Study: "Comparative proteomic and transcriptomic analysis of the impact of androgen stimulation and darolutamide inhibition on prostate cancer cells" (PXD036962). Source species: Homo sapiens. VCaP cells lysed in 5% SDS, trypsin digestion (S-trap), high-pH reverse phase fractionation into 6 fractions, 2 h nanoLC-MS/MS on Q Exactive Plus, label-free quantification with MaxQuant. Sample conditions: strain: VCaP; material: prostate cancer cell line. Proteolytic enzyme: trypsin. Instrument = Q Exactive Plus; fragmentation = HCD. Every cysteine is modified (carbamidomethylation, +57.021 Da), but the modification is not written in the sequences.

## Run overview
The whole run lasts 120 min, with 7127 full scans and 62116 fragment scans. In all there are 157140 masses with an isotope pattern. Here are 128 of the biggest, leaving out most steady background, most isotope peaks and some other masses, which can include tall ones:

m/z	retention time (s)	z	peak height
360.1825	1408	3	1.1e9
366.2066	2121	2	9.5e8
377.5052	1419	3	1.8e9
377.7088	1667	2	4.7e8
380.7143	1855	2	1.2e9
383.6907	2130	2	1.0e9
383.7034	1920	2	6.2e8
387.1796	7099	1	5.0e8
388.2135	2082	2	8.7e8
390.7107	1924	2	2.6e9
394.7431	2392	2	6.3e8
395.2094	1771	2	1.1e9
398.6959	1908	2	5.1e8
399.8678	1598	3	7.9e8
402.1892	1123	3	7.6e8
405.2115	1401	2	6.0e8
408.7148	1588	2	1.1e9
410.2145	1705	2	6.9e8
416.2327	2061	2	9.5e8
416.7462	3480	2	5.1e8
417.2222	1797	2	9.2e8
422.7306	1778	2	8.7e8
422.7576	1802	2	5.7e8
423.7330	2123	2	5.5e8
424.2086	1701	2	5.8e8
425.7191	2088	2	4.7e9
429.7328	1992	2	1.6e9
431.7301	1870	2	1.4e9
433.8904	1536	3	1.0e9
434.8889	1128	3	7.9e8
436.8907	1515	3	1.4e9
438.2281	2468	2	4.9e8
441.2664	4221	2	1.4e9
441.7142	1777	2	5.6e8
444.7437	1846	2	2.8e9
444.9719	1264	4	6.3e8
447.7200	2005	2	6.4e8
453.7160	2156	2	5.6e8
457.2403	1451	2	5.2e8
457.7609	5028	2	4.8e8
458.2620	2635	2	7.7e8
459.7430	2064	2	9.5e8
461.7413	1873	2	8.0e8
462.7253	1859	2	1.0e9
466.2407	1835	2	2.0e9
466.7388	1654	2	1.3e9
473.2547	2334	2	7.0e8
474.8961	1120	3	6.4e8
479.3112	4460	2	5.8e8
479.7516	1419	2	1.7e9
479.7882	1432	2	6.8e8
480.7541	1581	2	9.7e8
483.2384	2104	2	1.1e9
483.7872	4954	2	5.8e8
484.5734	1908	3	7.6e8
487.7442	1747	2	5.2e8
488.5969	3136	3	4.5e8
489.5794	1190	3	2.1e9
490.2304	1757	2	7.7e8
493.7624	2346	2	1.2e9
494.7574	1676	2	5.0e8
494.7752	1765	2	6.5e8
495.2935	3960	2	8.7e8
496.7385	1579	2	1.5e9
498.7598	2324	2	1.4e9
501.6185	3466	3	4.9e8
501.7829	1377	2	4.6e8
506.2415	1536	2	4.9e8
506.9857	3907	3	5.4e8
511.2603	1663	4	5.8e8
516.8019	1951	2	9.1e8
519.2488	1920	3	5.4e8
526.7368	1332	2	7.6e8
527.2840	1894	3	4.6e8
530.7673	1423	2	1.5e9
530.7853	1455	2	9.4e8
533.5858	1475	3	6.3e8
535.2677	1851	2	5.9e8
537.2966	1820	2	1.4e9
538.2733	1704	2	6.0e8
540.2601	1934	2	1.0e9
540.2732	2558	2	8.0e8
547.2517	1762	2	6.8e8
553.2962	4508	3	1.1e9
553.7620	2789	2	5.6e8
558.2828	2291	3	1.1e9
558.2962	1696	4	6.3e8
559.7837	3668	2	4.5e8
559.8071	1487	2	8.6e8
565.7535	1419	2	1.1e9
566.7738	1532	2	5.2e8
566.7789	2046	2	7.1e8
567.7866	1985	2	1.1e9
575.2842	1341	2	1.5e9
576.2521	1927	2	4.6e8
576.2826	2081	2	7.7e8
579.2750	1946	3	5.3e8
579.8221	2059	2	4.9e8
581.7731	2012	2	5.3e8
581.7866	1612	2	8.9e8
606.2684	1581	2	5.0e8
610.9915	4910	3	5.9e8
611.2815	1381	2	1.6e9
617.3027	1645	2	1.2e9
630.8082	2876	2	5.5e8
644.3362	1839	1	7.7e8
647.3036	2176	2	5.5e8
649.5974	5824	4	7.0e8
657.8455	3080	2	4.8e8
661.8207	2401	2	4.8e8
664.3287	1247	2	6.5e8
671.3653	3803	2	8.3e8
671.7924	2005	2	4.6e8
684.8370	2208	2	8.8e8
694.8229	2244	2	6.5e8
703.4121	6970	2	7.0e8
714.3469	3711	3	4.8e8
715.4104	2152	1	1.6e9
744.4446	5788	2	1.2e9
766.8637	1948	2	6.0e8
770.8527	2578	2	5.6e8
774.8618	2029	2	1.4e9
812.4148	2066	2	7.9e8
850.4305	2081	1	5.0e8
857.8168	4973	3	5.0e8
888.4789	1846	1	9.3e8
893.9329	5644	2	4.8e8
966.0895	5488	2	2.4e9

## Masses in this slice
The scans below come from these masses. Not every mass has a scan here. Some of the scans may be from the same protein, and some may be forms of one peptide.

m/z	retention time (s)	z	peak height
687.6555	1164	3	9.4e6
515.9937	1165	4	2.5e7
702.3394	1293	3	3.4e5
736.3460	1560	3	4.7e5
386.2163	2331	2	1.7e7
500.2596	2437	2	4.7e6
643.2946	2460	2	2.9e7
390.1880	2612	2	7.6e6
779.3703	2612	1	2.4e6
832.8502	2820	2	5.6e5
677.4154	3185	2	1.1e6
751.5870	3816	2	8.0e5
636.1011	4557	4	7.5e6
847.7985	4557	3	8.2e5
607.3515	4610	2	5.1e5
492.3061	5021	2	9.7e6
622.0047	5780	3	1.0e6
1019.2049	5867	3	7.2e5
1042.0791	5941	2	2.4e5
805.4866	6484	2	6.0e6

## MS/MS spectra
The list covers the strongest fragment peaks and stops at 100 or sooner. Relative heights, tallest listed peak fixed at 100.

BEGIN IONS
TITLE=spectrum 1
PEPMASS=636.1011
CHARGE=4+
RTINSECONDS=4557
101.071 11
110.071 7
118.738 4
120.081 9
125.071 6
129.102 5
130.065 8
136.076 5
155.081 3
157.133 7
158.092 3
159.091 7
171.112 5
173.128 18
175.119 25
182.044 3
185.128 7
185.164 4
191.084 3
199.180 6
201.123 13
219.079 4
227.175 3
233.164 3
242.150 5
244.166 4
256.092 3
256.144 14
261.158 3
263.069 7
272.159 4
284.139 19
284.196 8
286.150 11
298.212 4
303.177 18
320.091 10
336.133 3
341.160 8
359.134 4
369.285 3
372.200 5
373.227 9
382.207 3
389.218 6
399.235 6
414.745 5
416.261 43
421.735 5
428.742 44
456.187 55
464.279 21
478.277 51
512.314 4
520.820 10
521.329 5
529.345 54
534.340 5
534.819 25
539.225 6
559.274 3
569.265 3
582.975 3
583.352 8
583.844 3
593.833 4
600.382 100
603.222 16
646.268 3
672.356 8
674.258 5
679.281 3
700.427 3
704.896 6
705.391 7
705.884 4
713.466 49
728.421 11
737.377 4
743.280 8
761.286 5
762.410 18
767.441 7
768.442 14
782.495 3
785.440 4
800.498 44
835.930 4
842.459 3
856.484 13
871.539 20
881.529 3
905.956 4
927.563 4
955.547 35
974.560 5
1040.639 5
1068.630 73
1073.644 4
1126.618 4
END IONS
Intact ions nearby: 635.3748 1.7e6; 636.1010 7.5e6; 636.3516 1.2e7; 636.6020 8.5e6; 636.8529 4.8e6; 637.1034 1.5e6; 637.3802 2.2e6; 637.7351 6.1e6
What each peak is:
* 175.119 = y1
* 303.177 = y2
* 416.261 = y3
* 529.345 = y4
* 600.382 = y5
* 713.466 = y6
* 800.498 = y7
* 871.539 = y8
* 737.377 = y13++
* 171.112 = b2
* 284.196 = b3
* 534.340 = b5
* 728.421 = b7
* 856.484 = b8
* 428.742 = b8++
* 955.547 = b9
* 478.277 = b9++
* 1068.630 = b10
* 534.819 = b10++
* 704.896 = b13++
* 762.410 = b14++
* 835.930 = b15++
* 158.092 = y1-NH3
* 286.150 = y2-NH3
* 399.235 = y3-NH3
* 512.314 = y4-NH3
* 782.495 = y7-H2O
* 1126.618 = y11-CH4SO
* 905.956 = b17-H2O++
* 700.427 = a7
* 1040.639 = a10
* 157.133 = int. LA-CO
* 173.128 = int. SL-CO
* 185.128 = int. LA
* 191.084 = int. M[Oxidation]A-CO
* 199.180 = int. LI-CO
* 201.123 = int. SL
* 219.079 = int. M[Oxidation]A
* 227.175 = int. LI
* 242.150 = int. LQ
* 256.144 = int. PW-CO
* 263.069 = int. DM[Oxidation]
* 272.159 = int. ASL
* 284.139 = int. PW
* 298.212 = int. LAL
* 320.091 = int. GDM[Oxidation]
* 341.160 = int. PWG
* 359.134 = int. WGD
* 456.187 = int. PWGD
* 603.222 = int. PWGDM[Oxidation]
* 674.258 = int. PWGDM[Oxidation]A
* 101.071 = imm Q
* 110.071 = imm H
* 159.091 = imm W
Peptide candidates:
* IGLIHGHQVIPWGDM[Oxidation]ASLALLQR (prob. 99%)

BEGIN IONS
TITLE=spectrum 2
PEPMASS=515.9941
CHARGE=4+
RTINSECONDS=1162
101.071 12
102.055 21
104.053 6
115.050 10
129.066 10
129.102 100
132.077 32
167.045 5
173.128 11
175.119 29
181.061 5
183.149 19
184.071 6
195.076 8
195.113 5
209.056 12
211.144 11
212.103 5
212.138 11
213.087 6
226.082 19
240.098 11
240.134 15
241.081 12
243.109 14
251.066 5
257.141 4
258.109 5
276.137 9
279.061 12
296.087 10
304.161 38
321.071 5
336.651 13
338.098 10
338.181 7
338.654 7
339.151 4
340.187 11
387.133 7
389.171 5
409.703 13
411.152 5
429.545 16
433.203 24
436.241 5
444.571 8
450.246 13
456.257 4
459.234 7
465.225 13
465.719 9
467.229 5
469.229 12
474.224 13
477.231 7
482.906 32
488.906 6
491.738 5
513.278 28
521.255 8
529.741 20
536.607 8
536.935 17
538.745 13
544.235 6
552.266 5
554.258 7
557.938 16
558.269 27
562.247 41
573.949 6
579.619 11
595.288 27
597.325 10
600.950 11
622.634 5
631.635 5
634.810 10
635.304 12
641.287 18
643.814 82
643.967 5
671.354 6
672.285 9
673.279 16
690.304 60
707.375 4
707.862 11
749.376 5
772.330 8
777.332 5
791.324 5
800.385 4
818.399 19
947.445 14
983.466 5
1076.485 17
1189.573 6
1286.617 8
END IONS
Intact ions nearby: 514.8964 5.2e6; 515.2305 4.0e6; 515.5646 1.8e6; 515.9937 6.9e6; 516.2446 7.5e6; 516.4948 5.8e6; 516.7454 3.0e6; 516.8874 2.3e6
What each peak is:
* 175.119 = y1
* 304.161 = y2
* 433.203 = y3
* 562.247 = y4
* 690.304 = y5
* 818.399 = y6
* 409.703 = y6++
* 947.445 = y7
* 474.224 = y7++
* 1076.485 = y8
* 538.745 = y8++
* 1189.573 = y9
* 595.288 = y9++
* 1286.617 = y10
* 643.814 = y10++
* 429.545 = y10+++
* 707.862 = y11++
* 521.255 = y12+++
* 243.109 = b2
* 544.235 = y4-H2O
* 673.279 = y5-NH3
* 336.651 = y5-H2O++
* 800.385 = y6-H2O
* 529.741 = y8-H2O++
* 634.810 = y10-H2O++
* 635.304 = y10-NH3++
* 226.082 = b2-NH3
* 183.149 = int. PL-CO
* 211.144 = int. PL
* 240.098 = int. QE-H2O
* 258.109 = int. QE
* 276.137 = int. M[Oxidation]K
* 340.187 = int. PLE
* 469.229 = int. PLEE
* 597.325 = int. PLEEK
* 101.071 = imm Q
* 102.055 = imm E
* 104.053 = imm M
Peptide candidates:
* NQEQM[Oxidation]KPLEEKQEEER (prob. 99%)
Likely also present: AHHSSQEMSSEYR (3+), giving y2 338.181, y4 554.258, y5 641.287, y6 772.330, b7 777.332

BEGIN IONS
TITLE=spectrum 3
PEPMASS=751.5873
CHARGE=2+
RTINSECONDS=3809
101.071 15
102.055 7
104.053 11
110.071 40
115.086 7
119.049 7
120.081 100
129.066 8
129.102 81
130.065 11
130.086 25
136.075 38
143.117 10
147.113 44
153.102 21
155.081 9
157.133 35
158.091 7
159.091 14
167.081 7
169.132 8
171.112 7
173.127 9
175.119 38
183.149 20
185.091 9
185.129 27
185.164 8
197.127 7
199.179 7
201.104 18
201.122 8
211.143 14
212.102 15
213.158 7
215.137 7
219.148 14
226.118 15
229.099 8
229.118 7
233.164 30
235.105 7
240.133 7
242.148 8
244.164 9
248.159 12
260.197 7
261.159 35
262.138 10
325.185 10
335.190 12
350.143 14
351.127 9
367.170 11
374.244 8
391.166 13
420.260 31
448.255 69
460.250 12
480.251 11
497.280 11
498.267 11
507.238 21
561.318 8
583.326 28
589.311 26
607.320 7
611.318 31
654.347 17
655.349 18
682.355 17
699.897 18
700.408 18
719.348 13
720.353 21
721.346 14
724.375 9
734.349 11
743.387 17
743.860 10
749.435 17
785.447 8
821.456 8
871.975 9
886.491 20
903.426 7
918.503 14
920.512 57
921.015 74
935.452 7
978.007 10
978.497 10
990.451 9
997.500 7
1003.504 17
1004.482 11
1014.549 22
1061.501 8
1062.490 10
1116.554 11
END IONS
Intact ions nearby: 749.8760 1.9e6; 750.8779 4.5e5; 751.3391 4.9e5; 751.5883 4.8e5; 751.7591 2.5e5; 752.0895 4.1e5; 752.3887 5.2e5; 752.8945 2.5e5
What each peak is: nothing assigned
Peptide candidates: no confident match

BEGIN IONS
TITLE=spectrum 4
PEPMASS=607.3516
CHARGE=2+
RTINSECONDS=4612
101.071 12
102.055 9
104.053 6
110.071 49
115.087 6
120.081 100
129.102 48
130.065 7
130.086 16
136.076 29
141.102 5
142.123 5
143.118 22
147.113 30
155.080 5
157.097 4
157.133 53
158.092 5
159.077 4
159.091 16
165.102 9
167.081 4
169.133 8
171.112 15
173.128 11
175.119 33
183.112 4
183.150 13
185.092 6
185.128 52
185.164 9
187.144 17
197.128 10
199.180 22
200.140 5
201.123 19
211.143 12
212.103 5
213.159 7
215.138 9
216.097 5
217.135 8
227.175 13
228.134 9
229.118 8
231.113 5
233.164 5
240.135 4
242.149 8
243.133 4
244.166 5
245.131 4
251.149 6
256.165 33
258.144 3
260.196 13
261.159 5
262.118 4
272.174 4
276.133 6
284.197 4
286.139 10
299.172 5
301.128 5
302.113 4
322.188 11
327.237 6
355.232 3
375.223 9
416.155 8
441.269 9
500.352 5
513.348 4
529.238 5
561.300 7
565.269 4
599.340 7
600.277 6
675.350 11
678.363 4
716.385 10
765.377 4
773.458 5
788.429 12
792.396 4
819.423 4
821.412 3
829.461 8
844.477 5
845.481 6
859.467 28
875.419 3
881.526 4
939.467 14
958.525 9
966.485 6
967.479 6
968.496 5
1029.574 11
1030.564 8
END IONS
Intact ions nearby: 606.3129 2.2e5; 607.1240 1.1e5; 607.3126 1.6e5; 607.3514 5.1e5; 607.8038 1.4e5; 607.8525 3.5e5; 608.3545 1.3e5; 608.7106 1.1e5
What each peak is:
* 147.113 = y1
* 260.196 = y2
* 375.223 = y3
* 561.300 = y4
* 675.350 = y5
* 788.429 = y6
* 859.467 = y7
* 1029.574 = y9
* 185.128 = b2
* 256.165 = b3
* 355.232 = b4
* 129.102 = y1-H2O
* 130.086 = y1-NH3
* 157.133 = a2
* 327.237 = a4
* 242.149 = int. AVA
* 284.197 = int. LAV
* 299.172 = int. ALN
* 416.155 = int. NWD
* 529.238 = int. LNWD
* 159.091 = imm W
Peptide candidates:
* ALAVALNWDIK (prob. 99%)

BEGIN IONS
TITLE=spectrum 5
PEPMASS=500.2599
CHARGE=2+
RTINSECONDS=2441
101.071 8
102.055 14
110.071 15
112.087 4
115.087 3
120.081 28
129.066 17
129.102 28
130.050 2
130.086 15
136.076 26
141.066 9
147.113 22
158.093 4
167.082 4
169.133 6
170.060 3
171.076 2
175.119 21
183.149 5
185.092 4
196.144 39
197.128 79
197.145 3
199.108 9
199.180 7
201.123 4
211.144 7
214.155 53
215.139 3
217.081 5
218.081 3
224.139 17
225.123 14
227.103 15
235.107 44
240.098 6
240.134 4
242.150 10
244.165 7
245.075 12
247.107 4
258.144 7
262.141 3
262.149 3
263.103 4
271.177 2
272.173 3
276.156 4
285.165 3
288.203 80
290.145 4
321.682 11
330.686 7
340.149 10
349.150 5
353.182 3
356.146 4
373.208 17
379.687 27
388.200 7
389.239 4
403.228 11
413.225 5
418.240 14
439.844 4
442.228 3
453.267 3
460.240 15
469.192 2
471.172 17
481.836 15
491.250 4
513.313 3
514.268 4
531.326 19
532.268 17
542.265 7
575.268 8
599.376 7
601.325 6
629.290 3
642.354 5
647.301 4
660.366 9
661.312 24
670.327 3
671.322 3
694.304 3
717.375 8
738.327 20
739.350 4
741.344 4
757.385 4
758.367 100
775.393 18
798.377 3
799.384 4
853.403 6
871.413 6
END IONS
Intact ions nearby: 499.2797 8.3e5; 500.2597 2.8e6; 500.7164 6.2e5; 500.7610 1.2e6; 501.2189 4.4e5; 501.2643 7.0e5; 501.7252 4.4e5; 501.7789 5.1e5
What each peak is:
* 147.113 = y1
* 262.141 = y2
* 418.240 = y3
* 531.326 = y4
* 660.366 = y5
* 330.686 = y5++
* 775.393 = y6
* 388.200 = y6++
* 225.123 = b2
* 340.149 = b3
* 469.192 = b4
* 853.403 = b7
* 129.102 = y1-H2O
* 130.086 = y1-NH3
* 513.313 = y4-H2O
* 642.354 = y5-H2O
* 321.682 = y5-H2O++
* 757.385 = y6-H2O
* 758.367 = y6-NH3
* 379.687 = y6-NH3++
* 197.128 = a2
* 491.250 = prec-H2O++
* 101.071 = imm Q
* 102.055 = imm E
* 112.087 = imm R-NH3
Peptide candidates:
* [Gln->pyro-Glu]-QIDEIRDK (prob. 99%)

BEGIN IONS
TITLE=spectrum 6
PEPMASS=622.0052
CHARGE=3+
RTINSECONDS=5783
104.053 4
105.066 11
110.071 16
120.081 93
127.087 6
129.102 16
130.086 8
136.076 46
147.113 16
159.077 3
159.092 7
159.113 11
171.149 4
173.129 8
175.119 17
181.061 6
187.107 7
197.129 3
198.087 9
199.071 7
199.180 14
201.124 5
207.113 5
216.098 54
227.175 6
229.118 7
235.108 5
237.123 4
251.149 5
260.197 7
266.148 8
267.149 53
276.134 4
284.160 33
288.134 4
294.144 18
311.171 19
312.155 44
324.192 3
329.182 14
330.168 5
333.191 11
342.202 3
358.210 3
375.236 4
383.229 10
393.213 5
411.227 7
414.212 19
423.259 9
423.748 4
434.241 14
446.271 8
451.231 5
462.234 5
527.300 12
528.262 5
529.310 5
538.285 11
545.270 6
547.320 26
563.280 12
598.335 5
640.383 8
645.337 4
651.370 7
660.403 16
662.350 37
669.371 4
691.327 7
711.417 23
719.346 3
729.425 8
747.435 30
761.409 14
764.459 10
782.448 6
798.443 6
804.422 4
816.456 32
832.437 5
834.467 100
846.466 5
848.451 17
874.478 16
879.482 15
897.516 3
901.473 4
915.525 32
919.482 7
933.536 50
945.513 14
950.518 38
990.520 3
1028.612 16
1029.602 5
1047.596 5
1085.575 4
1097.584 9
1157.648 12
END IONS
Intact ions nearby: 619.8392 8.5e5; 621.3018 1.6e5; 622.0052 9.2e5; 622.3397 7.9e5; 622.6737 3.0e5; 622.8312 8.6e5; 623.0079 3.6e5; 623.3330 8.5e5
What each peak is:
* 147.113 = y1
* 333.191 = y2
* 434.241 = y3
* 563.280 = y4
* 662.350 = y5
* 761.409 = y6
* 848.451 = y7
* 919.482 = y8
* 990.520 = y9
* 669.371 = y12++
* 414.212 = b3
* 527.300 = b4
* 640.383 = b5
* 711.417 = b6
* 874.478 = b7
* 945.513 = b8
* 651.370 = b12++
* 129.102 = y1-H2O
* 130.086 = y1-NH3
* 545.270 = y4-H2O
* 901.473 = y8-H2O
* 1085.575 = b10-H2O
* 312.155 = int. VET-H2O
* 329.182 = int. AASV
* 330.168 = int. VET
* 110.071 = imm H
* 136.076 = imm Y
* 159.092 = imm W
Peptide candidates:
* YIHILAYAASVVETWK (prob. 99%)
Likely also present: FFADLLDYIK (2+), giving y2 260.197, y3 423.259, y4 538.285, y6 764.459, y7 879.482, y8 950.518, y9 1097.584

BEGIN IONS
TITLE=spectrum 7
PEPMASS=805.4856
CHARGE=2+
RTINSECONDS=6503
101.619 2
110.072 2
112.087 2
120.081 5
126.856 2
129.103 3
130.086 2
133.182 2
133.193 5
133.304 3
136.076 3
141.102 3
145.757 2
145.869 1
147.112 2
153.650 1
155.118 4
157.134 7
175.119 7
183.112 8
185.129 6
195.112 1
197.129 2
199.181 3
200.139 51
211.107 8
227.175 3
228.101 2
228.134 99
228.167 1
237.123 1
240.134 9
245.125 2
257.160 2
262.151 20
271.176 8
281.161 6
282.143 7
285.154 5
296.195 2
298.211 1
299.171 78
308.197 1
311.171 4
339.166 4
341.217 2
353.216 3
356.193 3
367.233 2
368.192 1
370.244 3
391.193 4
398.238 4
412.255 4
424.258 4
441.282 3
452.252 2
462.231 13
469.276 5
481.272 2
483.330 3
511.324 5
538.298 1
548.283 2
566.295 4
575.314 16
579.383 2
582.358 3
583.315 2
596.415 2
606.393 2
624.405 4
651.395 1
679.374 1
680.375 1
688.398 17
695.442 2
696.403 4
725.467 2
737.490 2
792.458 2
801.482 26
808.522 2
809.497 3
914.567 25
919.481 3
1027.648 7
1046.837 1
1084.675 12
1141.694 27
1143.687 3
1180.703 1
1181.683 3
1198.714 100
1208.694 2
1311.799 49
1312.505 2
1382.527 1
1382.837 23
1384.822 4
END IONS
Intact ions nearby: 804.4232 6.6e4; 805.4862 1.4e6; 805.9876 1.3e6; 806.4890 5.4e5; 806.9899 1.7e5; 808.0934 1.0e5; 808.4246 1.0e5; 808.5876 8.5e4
What each peak is:
* 175.119 = y1
* 262.151 = y2
* 391.193 = y3
* 462.231 = y4
* 575.314 = y5
* 688.398 = y6
* 801.482 = y7
* 914.567 = y8
* 1027.648 = y9
* 1084.675 = y10
* 1141.694 = y11
* 1198.714 = y12
* 1311.799 = y13
* 1382.837 = y14
* 228.134 = b2
* 299.171 = b3
* 412.255 = b4
* 469.276 = b5
* 583.315 = b7
* 696.403 = b8
* 245.125 = y2-NH3
* 1180.703 = y12-H2O
* 1181.683 = y12-NH3
* 211.107 = b2-NH3
* 281.161 = b3-H2O
* 282.143 = b3-NH3
* 452.252 = b5-NH3
* 566.295 = b7-NH3
* 679.374 = b8-NH3
* 792.458 = b9-NH3
* 200.139 = a2
* 271.176 = a3
* 441.282 = a5
* 157.134 = int. LA-CO
* 185.129 = int. LA
* 199.181 = int. LL-CO
* 227.175 = int. LL
* 285.154 = int. LGGG
* 298.211 = int. LAL
* 341.217 = int. GGLL
* 112.087 = imm R-NH3
Peptide candidates:
* NLALGGGLLLLLAESR (prob. 99%)

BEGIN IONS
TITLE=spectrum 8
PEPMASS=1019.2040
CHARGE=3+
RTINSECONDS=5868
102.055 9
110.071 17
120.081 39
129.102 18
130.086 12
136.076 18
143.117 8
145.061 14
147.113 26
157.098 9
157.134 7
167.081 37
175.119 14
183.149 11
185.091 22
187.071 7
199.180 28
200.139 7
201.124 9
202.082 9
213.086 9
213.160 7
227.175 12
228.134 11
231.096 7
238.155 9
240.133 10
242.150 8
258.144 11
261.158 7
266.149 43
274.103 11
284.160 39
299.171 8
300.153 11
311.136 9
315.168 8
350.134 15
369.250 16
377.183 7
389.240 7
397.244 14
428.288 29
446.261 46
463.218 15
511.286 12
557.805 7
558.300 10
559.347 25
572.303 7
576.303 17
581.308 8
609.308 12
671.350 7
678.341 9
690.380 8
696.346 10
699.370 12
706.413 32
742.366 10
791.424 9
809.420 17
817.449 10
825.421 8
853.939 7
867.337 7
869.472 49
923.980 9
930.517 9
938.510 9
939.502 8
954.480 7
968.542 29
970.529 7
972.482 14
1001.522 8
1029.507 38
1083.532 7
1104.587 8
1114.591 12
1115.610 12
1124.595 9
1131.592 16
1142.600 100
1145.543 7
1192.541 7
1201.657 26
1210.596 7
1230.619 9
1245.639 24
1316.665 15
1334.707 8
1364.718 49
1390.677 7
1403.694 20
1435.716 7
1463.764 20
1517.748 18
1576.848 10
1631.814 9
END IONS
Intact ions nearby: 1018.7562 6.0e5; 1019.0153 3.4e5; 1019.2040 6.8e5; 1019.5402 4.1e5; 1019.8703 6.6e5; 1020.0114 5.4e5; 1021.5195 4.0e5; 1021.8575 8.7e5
What each peak is:
* 147.113 = y1
* 389.240 = y3
* 446.261 = y4
* 559.347 = y5
* 706.413 = y6
* 869.472 = y7
* 968.542 = y8
* 1131.592 = y9
* 1245.639 = y10
* 1316.665 = y11
* 1403.694 = y12
* 1517.748 = y13
* 609.308 = b6
* 696.346 = b7
* 809.420 = b8
* 972.482 = b9
* 1029.507 = b10
* 1142.600 = b11
* 129.102 = y1-H2O
* 130.086 = y1-NH3
* 258.144 = y2-H2O
* 1114.591 = y9-NH3
* 557.805 = y9-NH3++
* 678.341 = b7-H2O
* 791.424 = b8-H2O
* 954.480 = b9-H2O
* 1124.595 = b11-H2O
* 157.098 = int. PS-CO
* 167.081 = int. PS-H2O
* 185.091 = int. PS
* 200.139 = int. IN-CO
* 201.124 = int. SI
* 202.082 = int. NS
* 213.160 = int. VI
* 228.134 = int. IN
* 261.158 = int. FL
* 266.149 = int. PSV-H2O
* 284.160 = int. PSV
* 300.153 = int. GLE
* 311.136 = int. YF
* 397.244 = int. IPSV
* 511.286 = int. PSVIN
* 102.055 = imm E
* 110.071 = imm H
* 120.081 = imm F
* 136.076 = imm Y
Peptide candidates:
* GFPVAHSIYGIPSVINSANYVYFLGLEK (prob. 99%)

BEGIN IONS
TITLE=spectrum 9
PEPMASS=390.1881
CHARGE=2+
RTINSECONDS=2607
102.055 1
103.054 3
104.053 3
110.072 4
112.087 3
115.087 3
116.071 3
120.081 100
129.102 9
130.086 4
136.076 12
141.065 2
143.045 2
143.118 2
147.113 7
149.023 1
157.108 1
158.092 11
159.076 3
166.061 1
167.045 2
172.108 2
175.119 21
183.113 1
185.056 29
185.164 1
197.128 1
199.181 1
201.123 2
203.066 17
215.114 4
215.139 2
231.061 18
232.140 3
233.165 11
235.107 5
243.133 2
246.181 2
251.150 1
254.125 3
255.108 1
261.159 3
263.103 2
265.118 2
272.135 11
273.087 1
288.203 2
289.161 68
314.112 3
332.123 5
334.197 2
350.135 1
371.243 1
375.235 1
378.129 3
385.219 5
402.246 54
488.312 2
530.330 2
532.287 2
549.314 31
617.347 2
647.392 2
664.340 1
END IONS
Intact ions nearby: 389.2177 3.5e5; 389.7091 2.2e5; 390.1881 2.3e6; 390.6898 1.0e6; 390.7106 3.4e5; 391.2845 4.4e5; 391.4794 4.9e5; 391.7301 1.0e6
What each peak is:
* 175.119 = y1
* 232.140 = y2
* 289.161 = y3
* 402.246 = y4
* 549.314 = y5
* 664.340 = y6
* 231.061 = b2
* 378.129 = b3
* 157.108 = y1-H2O
* 158.092 = y1-NH3
* 215.114 = y2-NH3
* 272.135 = y3-NH3
* 385.219 = y4-NH3
* 532.287 = y5-NH3
* 203.066 = a2
* 350.135 = a3
* 233.165 = int. FL-CO
* 235.107 = int. DF-CO
* 261.159 = int. FL
* 263.103 = int. DF
* 112.087 = imm R-NH3
* 120.081 = imm F
Peptide candidates:
* DDFLGGR (prob. 99%)

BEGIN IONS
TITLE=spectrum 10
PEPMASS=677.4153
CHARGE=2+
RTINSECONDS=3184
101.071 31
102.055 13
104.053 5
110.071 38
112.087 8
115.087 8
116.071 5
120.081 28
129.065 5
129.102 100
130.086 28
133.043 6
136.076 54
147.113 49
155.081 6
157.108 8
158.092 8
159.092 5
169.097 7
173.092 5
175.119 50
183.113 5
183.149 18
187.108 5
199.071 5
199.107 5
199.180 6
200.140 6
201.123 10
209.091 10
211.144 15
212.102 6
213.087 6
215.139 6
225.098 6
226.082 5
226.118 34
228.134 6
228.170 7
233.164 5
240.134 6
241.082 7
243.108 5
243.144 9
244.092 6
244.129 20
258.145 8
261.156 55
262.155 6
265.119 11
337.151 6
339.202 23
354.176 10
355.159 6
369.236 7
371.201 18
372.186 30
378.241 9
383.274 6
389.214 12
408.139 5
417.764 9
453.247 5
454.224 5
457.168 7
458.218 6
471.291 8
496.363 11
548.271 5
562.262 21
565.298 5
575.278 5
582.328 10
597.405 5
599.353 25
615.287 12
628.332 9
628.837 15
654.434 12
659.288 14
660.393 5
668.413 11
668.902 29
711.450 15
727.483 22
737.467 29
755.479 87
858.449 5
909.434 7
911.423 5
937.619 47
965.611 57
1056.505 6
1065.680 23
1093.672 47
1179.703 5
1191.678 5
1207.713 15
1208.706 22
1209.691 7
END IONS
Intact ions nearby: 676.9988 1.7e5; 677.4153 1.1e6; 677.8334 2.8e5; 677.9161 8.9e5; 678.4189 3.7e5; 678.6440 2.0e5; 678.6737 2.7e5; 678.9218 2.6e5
What each peak is:
* 147.113 = y1
* 261.156 = y2
* 389.214 = y3
* 599.353 = y5
* 383.274 = b3
* 496.363 = b4
* 597.405 = b5
* 654.434 = b6
* 755.479 = b7
* 378.241 = b7++
* 965.611 = b9
* 1093.672 = b10
* 1207.713 = b11
* 129.102 = y1-H2O
* 130.086 = y1-NH3
* 243.144 = y2-H2O
* 244.129 = y2-NH3
* 371.201 = y3-H2O
* 372.186 = y3-NH3
* 582.328 = y5-NH3
* 1179.703 = y11-H2O
* 737.467 = b7-H2O
* 369.236 = b7-H2O++
* 417.764 = b8-H2O++
* 727.483 = a7
* 937.619 = a9
* 1065.680 = a10
* 668.413 = prec-H2O++
* 668.902 = prec-NH3++
* 339.202 = int. PLQ
* 453.247 = int. PLQN
* 101.071 = imm Q
* 112.087 = imm R-NH3
* 1208.706 = b11 M+1
Peptide candidates:
* RILLTGTPLQNK (prob. 50%)
* RLLLTGTPLQNK (prob. 50%)
These differ only by I and L, which have the same mass.

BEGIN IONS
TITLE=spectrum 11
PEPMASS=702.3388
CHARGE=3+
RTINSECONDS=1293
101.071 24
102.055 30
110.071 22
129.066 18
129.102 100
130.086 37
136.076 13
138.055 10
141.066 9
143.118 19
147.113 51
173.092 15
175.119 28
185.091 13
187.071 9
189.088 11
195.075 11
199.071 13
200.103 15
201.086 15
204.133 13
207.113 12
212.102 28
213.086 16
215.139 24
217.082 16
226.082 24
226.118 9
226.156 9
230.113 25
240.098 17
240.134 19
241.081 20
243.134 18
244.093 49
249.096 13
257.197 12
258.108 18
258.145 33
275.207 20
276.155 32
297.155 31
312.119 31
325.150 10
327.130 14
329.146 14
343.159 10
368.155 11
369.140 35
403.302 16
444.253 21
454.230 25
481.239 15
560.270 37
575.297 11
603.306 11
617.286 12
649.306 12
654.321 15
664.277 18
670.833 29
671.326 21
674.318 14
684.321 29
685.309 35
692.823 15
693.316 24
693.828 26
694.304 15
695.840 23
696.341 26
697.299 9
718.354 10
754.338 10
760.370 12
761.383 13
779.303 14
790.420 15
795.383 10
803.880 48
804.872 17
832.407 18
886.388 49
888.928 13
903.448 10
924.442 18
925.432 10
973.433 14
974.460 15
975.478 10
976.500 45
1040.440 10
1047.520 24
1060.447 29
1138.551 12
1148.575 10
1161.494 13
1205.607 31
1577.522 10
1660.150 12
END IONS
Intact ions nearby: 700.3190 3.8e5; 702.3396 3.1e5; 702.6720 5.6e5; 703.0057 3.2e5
What each peak is:
* 147.113 = y1
* 275.207 = y2
* 403.302 = y3
* 790.420 = y6
* 976.500 = y8
* 1047.520 = y9
* 1148.575 = y10
* 1205.607 = y11
* 603.306 = y11++
* 695.840 = y13++
* 760.370 = y14++
* 803.880 = y15++
* 888.928 = y17++
* 924.442 = y18++
* 258.108 = b2
* 329.146 = b3
* 129.102 = y1-H2O
* 130.086 = y1-NH3
* 257.197 = y2-H2O
* 795.383 = y15-NH3++
* 240.098 = b2-H2O
* 241.081 = b2-NH3
* 312.119 = b3-NH3
* 368.155 = b4-H2O
* 369.140 = b4-NH3
* 481.239 = b5-H2O
* 754.338 = b8-H2O
* 101.071 = a1
* 230.113 = a2
* 696.341 = prec-H2O+++
* 240.134 = int. GIS-H2O
* 258.145 = int. GIS
* 102.055 = imm E
Peptide candidates:
* QEAGISEGQGTAGEEEEKKK (prob. 99%)

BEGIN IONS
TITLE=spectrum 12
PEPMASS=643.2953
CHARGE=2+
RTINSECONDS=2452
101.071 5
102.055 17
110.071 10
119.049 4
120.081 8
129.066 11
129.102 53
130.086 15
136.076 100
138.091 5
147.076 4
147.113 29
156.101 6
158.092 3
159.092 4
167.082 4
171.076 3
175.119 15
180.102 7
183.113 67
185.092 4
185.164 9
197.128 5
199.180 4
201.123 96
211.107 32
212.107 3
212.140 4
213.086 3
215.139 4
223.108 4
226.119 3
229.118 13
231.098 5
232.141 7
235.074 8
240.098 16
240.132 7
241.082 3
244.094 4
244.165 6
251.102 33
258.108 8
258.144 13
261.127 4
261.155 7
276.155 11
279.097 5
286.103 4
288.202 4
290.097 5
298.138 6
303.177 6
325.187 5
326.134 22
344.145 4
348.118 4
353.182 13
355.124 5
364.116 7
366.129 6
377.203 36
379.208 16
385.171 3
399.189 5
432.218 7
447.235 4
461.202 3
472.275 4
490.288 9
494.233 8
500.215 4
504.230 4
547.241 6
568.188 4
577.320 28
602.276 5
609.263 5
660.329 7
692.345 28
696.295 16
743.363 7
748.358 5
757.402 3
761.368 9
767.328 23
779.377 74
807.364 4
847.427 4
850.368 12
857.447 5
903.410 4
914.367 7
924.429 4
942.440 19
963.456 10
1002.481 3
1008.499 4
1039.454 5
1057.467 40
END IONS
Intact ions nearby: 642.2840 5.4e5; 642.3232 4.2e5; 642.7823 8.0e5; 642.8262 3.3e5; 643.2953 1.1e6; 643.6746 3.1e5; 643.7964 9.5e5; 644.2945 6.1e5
What each peak is:
* 147.113 = y1
* 276.155 = y2
* 377.203 = y3
* 490.288 = y4
* 577.320 = y5
* 692.345 = y6
* 779.377 = y7
* 942.440 = y8
* 1057.467 = y9
* 229.118 = b2
* 344.145 = b3
* 129.102 = y1-H2O
* 130.086 = y1-NH3
* 258.144 = y2-H2O
* 472.275 = y4-H2O
* 761.368 = y7-H2O
* 924.429 = y8-H2O
* 1039.454 = y9-H2O
* 211.107 = b2-H2O
* 326.134 = b3-H2O
* 102.055 = a1
* 201.123 = a2
* 197.128 = int. LT-H2O
* 213.086 = int. TE-H2O
* 215.139 = int. LT
* 223.108 = int. YS-CO
* 231.098 = int. TE
* 251.102 = int. YS
* 279.097 = int. DY
* 290.097 = int. SDS
* 348.118 = int. DYS-H2O
* 366.129 = int. DYS
* 136.076 = imm Y
Peptide candidates:
* EVDYSDSLTEK (prob. 99%)

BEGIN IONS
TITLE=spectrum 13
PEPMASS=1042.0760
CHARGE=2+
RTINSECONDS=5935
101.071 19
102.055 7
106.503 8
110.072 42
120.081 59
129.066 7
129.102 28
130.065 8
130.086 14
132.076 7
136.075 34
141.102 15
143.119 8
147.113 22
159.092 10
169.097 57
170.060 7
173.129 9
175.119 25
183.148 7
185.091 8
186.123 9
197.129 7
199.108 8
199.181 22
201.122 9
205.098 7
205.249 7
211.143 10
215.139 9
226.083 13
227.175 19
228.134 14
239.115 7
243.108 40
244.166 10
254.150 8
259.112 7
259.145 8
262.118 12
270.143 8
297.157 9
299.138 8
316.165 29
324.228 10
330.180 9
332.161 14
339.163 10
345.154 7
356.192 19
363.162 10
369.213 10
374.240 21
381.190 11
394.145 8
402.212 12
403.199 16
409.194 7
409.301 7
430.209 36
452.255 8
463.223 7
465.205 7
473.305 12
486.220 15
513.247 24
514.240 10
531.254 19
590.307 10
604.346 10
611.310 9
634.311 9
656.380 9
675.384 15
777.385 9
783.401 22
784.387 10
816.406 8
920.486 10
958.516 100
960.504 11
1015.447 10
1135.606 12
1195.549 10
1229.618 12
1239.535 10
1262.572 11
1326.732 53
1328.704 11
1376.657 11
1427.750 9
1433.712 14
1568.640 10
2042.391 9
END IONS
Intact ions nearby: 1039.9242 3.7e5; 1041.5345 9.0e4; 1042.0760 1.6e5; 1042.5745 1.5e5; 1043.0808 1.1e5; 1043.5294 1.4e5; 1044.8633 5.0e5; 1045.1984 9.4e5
What each peak is:
* 147.113 = y1
* 374.240 = y3
* 473.305 = y4
* 604.346 = y5
* 675.384 = y6
* 958.516 = y8
* 1326.732 = y12
* 227.175 = b2
* 324.228 = b3
* 656.380 = b6
* 129.102 = y1-H2O
* 130.086 = y1-NH3
* 920.486 = y17-NH3++
* 199.181 = a2
* 316.165 = int. PAF
* 369.213 = int. PTGI
* 430.209 = int. PAFN
* 486.220 = int. PWAM
* 531.254 = int. PAFNT
* 120.081 = imm F
* 159.092 = imm W
Peptide candidates:
* LLPAFNTPTGIPWAMVNLK (prob. 99%)

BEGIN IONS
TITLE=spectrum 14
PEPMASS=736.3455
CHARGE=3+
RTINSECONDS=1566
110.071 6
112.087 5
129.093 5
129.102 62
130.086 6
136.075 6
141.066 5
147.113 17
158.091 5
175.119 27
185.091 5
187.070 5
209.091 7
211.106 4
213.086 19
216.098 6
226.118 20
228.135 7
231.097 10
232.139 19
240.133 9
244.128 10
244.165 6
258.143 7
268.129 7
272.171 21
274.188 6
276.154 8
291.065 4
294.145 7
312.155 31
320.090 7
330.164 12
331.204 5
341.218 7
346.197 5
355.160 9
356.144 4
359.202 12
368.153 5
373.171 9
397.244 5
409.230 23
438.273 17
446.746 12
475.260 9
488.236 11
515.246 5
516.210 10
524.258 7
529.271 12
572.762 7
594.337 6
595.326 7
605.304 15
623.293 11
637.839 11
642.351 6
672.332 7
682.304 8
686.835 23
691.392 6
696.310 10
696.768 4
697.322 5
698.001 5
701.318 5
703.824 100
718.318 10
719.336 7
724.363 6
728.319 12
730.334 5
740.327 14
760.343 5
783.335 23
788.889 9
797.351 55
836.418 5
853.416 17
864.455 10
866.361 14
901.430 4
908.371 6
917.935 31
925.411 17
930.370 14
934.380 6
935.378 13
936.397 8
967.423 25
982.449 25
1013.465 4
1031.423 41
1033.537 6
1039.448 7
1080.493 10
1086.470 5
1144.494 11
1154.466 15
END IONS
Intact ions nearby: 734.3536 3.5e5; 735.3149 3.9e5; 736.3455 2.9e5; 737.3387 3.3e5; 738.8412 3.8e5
What each peak is:
* 175.119 = y1
* 232.139 = y2
* 594.337 = y6
* 691.392 = y7
* 346.197 = y7++
* 1033.537 = y11
* 595.326 = y12++
* 724.363 = y14++
* 788.889 = y15++
* 853.416 = y16++
* 917.935 = y17++
* 982.449 = y18++
* 698.001 = y19+++
* 244.128 = b2
* 373.171 = b3
* 158.091 = y1-NH3
* 226.118 = b2-H2O
* 355.160 = b3-H2O
* 356.144 = b3-NH3
* 730.334 = prec-H2O+++
* 112.087 = imm R-NH3
Peptide candidates:
* DKEEEEEERPGTSPPPAPGR (prob. 99%)

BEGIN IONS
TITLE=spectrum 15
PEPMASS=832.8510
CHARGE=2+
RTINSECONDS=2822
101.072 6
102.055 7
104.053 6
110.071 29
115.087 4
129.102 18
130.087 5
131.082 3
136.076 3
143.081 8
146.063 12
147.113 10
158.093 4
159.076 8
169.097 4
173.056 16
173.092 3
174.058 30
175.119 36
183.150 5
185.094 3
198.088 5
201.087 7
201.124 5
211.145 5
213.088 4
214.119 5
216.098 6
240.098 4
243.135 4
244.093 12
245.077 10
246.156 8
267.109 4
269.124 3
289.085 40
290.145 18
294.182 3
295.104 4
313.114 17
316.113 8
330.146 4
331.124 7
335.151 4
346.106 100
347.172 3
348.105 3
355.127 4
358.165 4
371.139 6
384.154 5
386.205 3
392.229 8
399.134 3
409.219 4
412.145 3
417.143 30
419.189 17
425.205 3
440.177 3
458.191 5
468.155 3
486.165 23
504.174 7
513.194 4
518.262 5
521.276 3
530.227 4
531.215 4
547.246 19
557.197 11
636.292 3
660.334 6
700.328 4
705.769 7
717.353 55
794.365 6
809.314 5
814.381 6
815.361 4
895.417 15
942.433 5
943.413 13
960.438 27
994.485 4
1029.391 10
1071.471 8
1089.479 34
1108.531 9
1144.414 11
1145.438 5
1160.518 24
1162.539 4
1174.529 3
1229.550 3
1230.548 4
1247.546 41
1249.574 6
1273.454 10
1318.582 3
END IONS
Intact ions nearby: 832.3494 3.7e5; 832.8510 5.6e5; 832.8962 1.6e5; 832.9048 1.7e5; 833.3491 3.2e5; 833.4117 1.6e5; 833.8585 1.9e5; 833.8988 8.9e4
What each peak is: nothing assigned
Peptide candidates: no peptide assigned

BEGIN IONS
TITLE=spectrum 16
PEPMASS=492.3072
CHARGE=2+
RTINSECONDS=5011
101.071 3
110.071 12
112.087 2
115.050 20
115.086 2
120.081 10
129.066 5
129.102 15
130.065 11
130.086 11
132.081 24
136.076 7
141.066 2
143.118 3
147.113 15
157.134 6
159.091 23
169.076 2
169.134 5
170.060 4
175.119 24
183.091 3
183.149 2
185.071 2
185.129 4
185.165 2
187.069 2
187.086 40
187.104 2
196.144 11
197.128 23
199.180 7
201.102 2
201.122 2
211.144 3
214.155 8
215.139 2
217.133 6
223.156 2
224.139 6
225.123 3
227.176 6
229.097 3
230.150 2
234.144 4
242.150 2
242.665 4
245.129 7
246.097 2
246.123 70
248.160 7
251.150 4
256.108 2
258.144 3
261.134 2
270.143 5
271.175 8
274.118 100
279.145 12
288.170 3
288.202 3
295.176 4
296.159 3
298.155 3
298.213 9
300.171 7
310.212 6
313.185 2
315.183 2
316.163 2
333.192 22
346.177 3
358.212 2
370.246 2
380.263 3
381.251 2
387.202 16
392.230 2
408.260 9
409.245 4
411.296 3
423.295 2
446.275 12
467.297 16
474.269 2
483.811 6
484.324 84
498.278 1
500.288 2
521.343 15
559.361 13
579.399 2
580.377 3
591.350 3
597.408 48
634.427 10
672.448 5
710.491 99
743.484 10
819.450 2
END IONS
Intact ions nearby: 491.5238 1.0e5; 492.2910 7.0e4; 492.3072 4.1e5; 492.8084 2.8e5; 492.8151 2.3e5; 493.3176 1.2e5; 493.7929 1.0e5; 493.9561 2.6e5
What each peak is:
* 175.119 = y1
* 288.202 = y2
* 484.324 = y4
* 242.665 = y4++
* 597.408 = y5
* 710.491 = y6
* 274.118 = b2
* 387.202 = b3
* 500.288 = b4
* 271.175 = y2-NH3
* 370.246 = y3-NH3
* 467.297 = y4-NH3
* 580.377 = y5-NH3
* 256.108 = b2-H2O
* 246.123 = a2
* 169.134 = int. PV-CO
* 183.149 = int. LP-CO
* 197.128 = int. PV
* 199.180 = int. LL-CO
* 211.144 = int. LP
* 227.176 = int. LL
* 300.171 = int. WL
* 310.212 = int. LPV
* 423.295 = int. LLPV
* 112.087 = imm R-NH3
* 159.091 = imm W
Peptide candidates:
* SWLLPVIR (prob. 99%)

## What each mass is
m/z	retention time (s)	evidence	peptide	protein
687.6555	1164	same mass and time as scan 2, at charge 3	NQEQM[Oxidation]KPLEEKQEEER	PSMC1
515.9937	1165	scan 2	NQEQM[Oxidation]KPLEEKQEEER	PSMC1
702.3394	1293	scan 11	QEAGISEGQGTAGEEEEKKK	DENR
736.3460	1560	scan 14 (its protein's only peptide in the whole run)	DKEEEEEERPGTSPPPAPGR	CRYBG3 (rests on one peptide)
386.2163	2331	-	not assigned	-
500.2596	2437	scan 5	[Gln->pyro-Glu]-QIDEIRDK	RAD50
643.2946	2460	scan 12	EVDYSDSLTEK	SMARCA4
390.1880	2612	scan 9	DDFLGGR	EIF4H
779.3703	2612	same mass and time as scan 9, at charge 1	DDFLGGR	EIF4H
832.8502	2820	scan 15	not assigned	-
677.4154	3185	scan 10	RILLTGTPLQNK (I or L uncertain)	SMARCA4 (or a close relative)
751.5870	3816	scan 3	not assigned	-
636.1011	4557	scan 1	IGLIHGHQVIPWGDM[Oxidation]ASLALLQR	VPS29
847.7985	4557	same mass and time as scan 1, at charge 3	IGLIHGHQVIPWGDM[Oxidation]ASLALLQR	VPS29
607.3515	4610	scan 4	ALAVALNWDIK	DFFA
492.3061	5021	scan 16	SWLLPVIR	RRP12
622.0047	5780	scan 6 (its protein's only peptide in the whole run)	YIHILAYAASVVETWK	NELFCD (rests on one peptide)
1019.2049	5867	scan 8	GFPVAHSIYGIPSVINSANYVYFLGLEK	GGPS1
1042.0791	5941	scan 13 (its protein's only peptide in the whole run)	LLPAFNTPTGIPWAMVNLK	MAN1A2 (rests on one peptide)
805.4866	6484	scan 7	NLALGGGLLLLLAESR	SURF4

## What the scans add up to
- Scans 10 and 12: 2 peptides of SWI/SNF-related matrix-associated actin-dependent regulator of chromatin subfamily A member 4 (SMARCA4, P51532). These scans cover residues 906-917 and 1376-1386 of its 1647 residues. 1 of the peptides could also come from a close relative.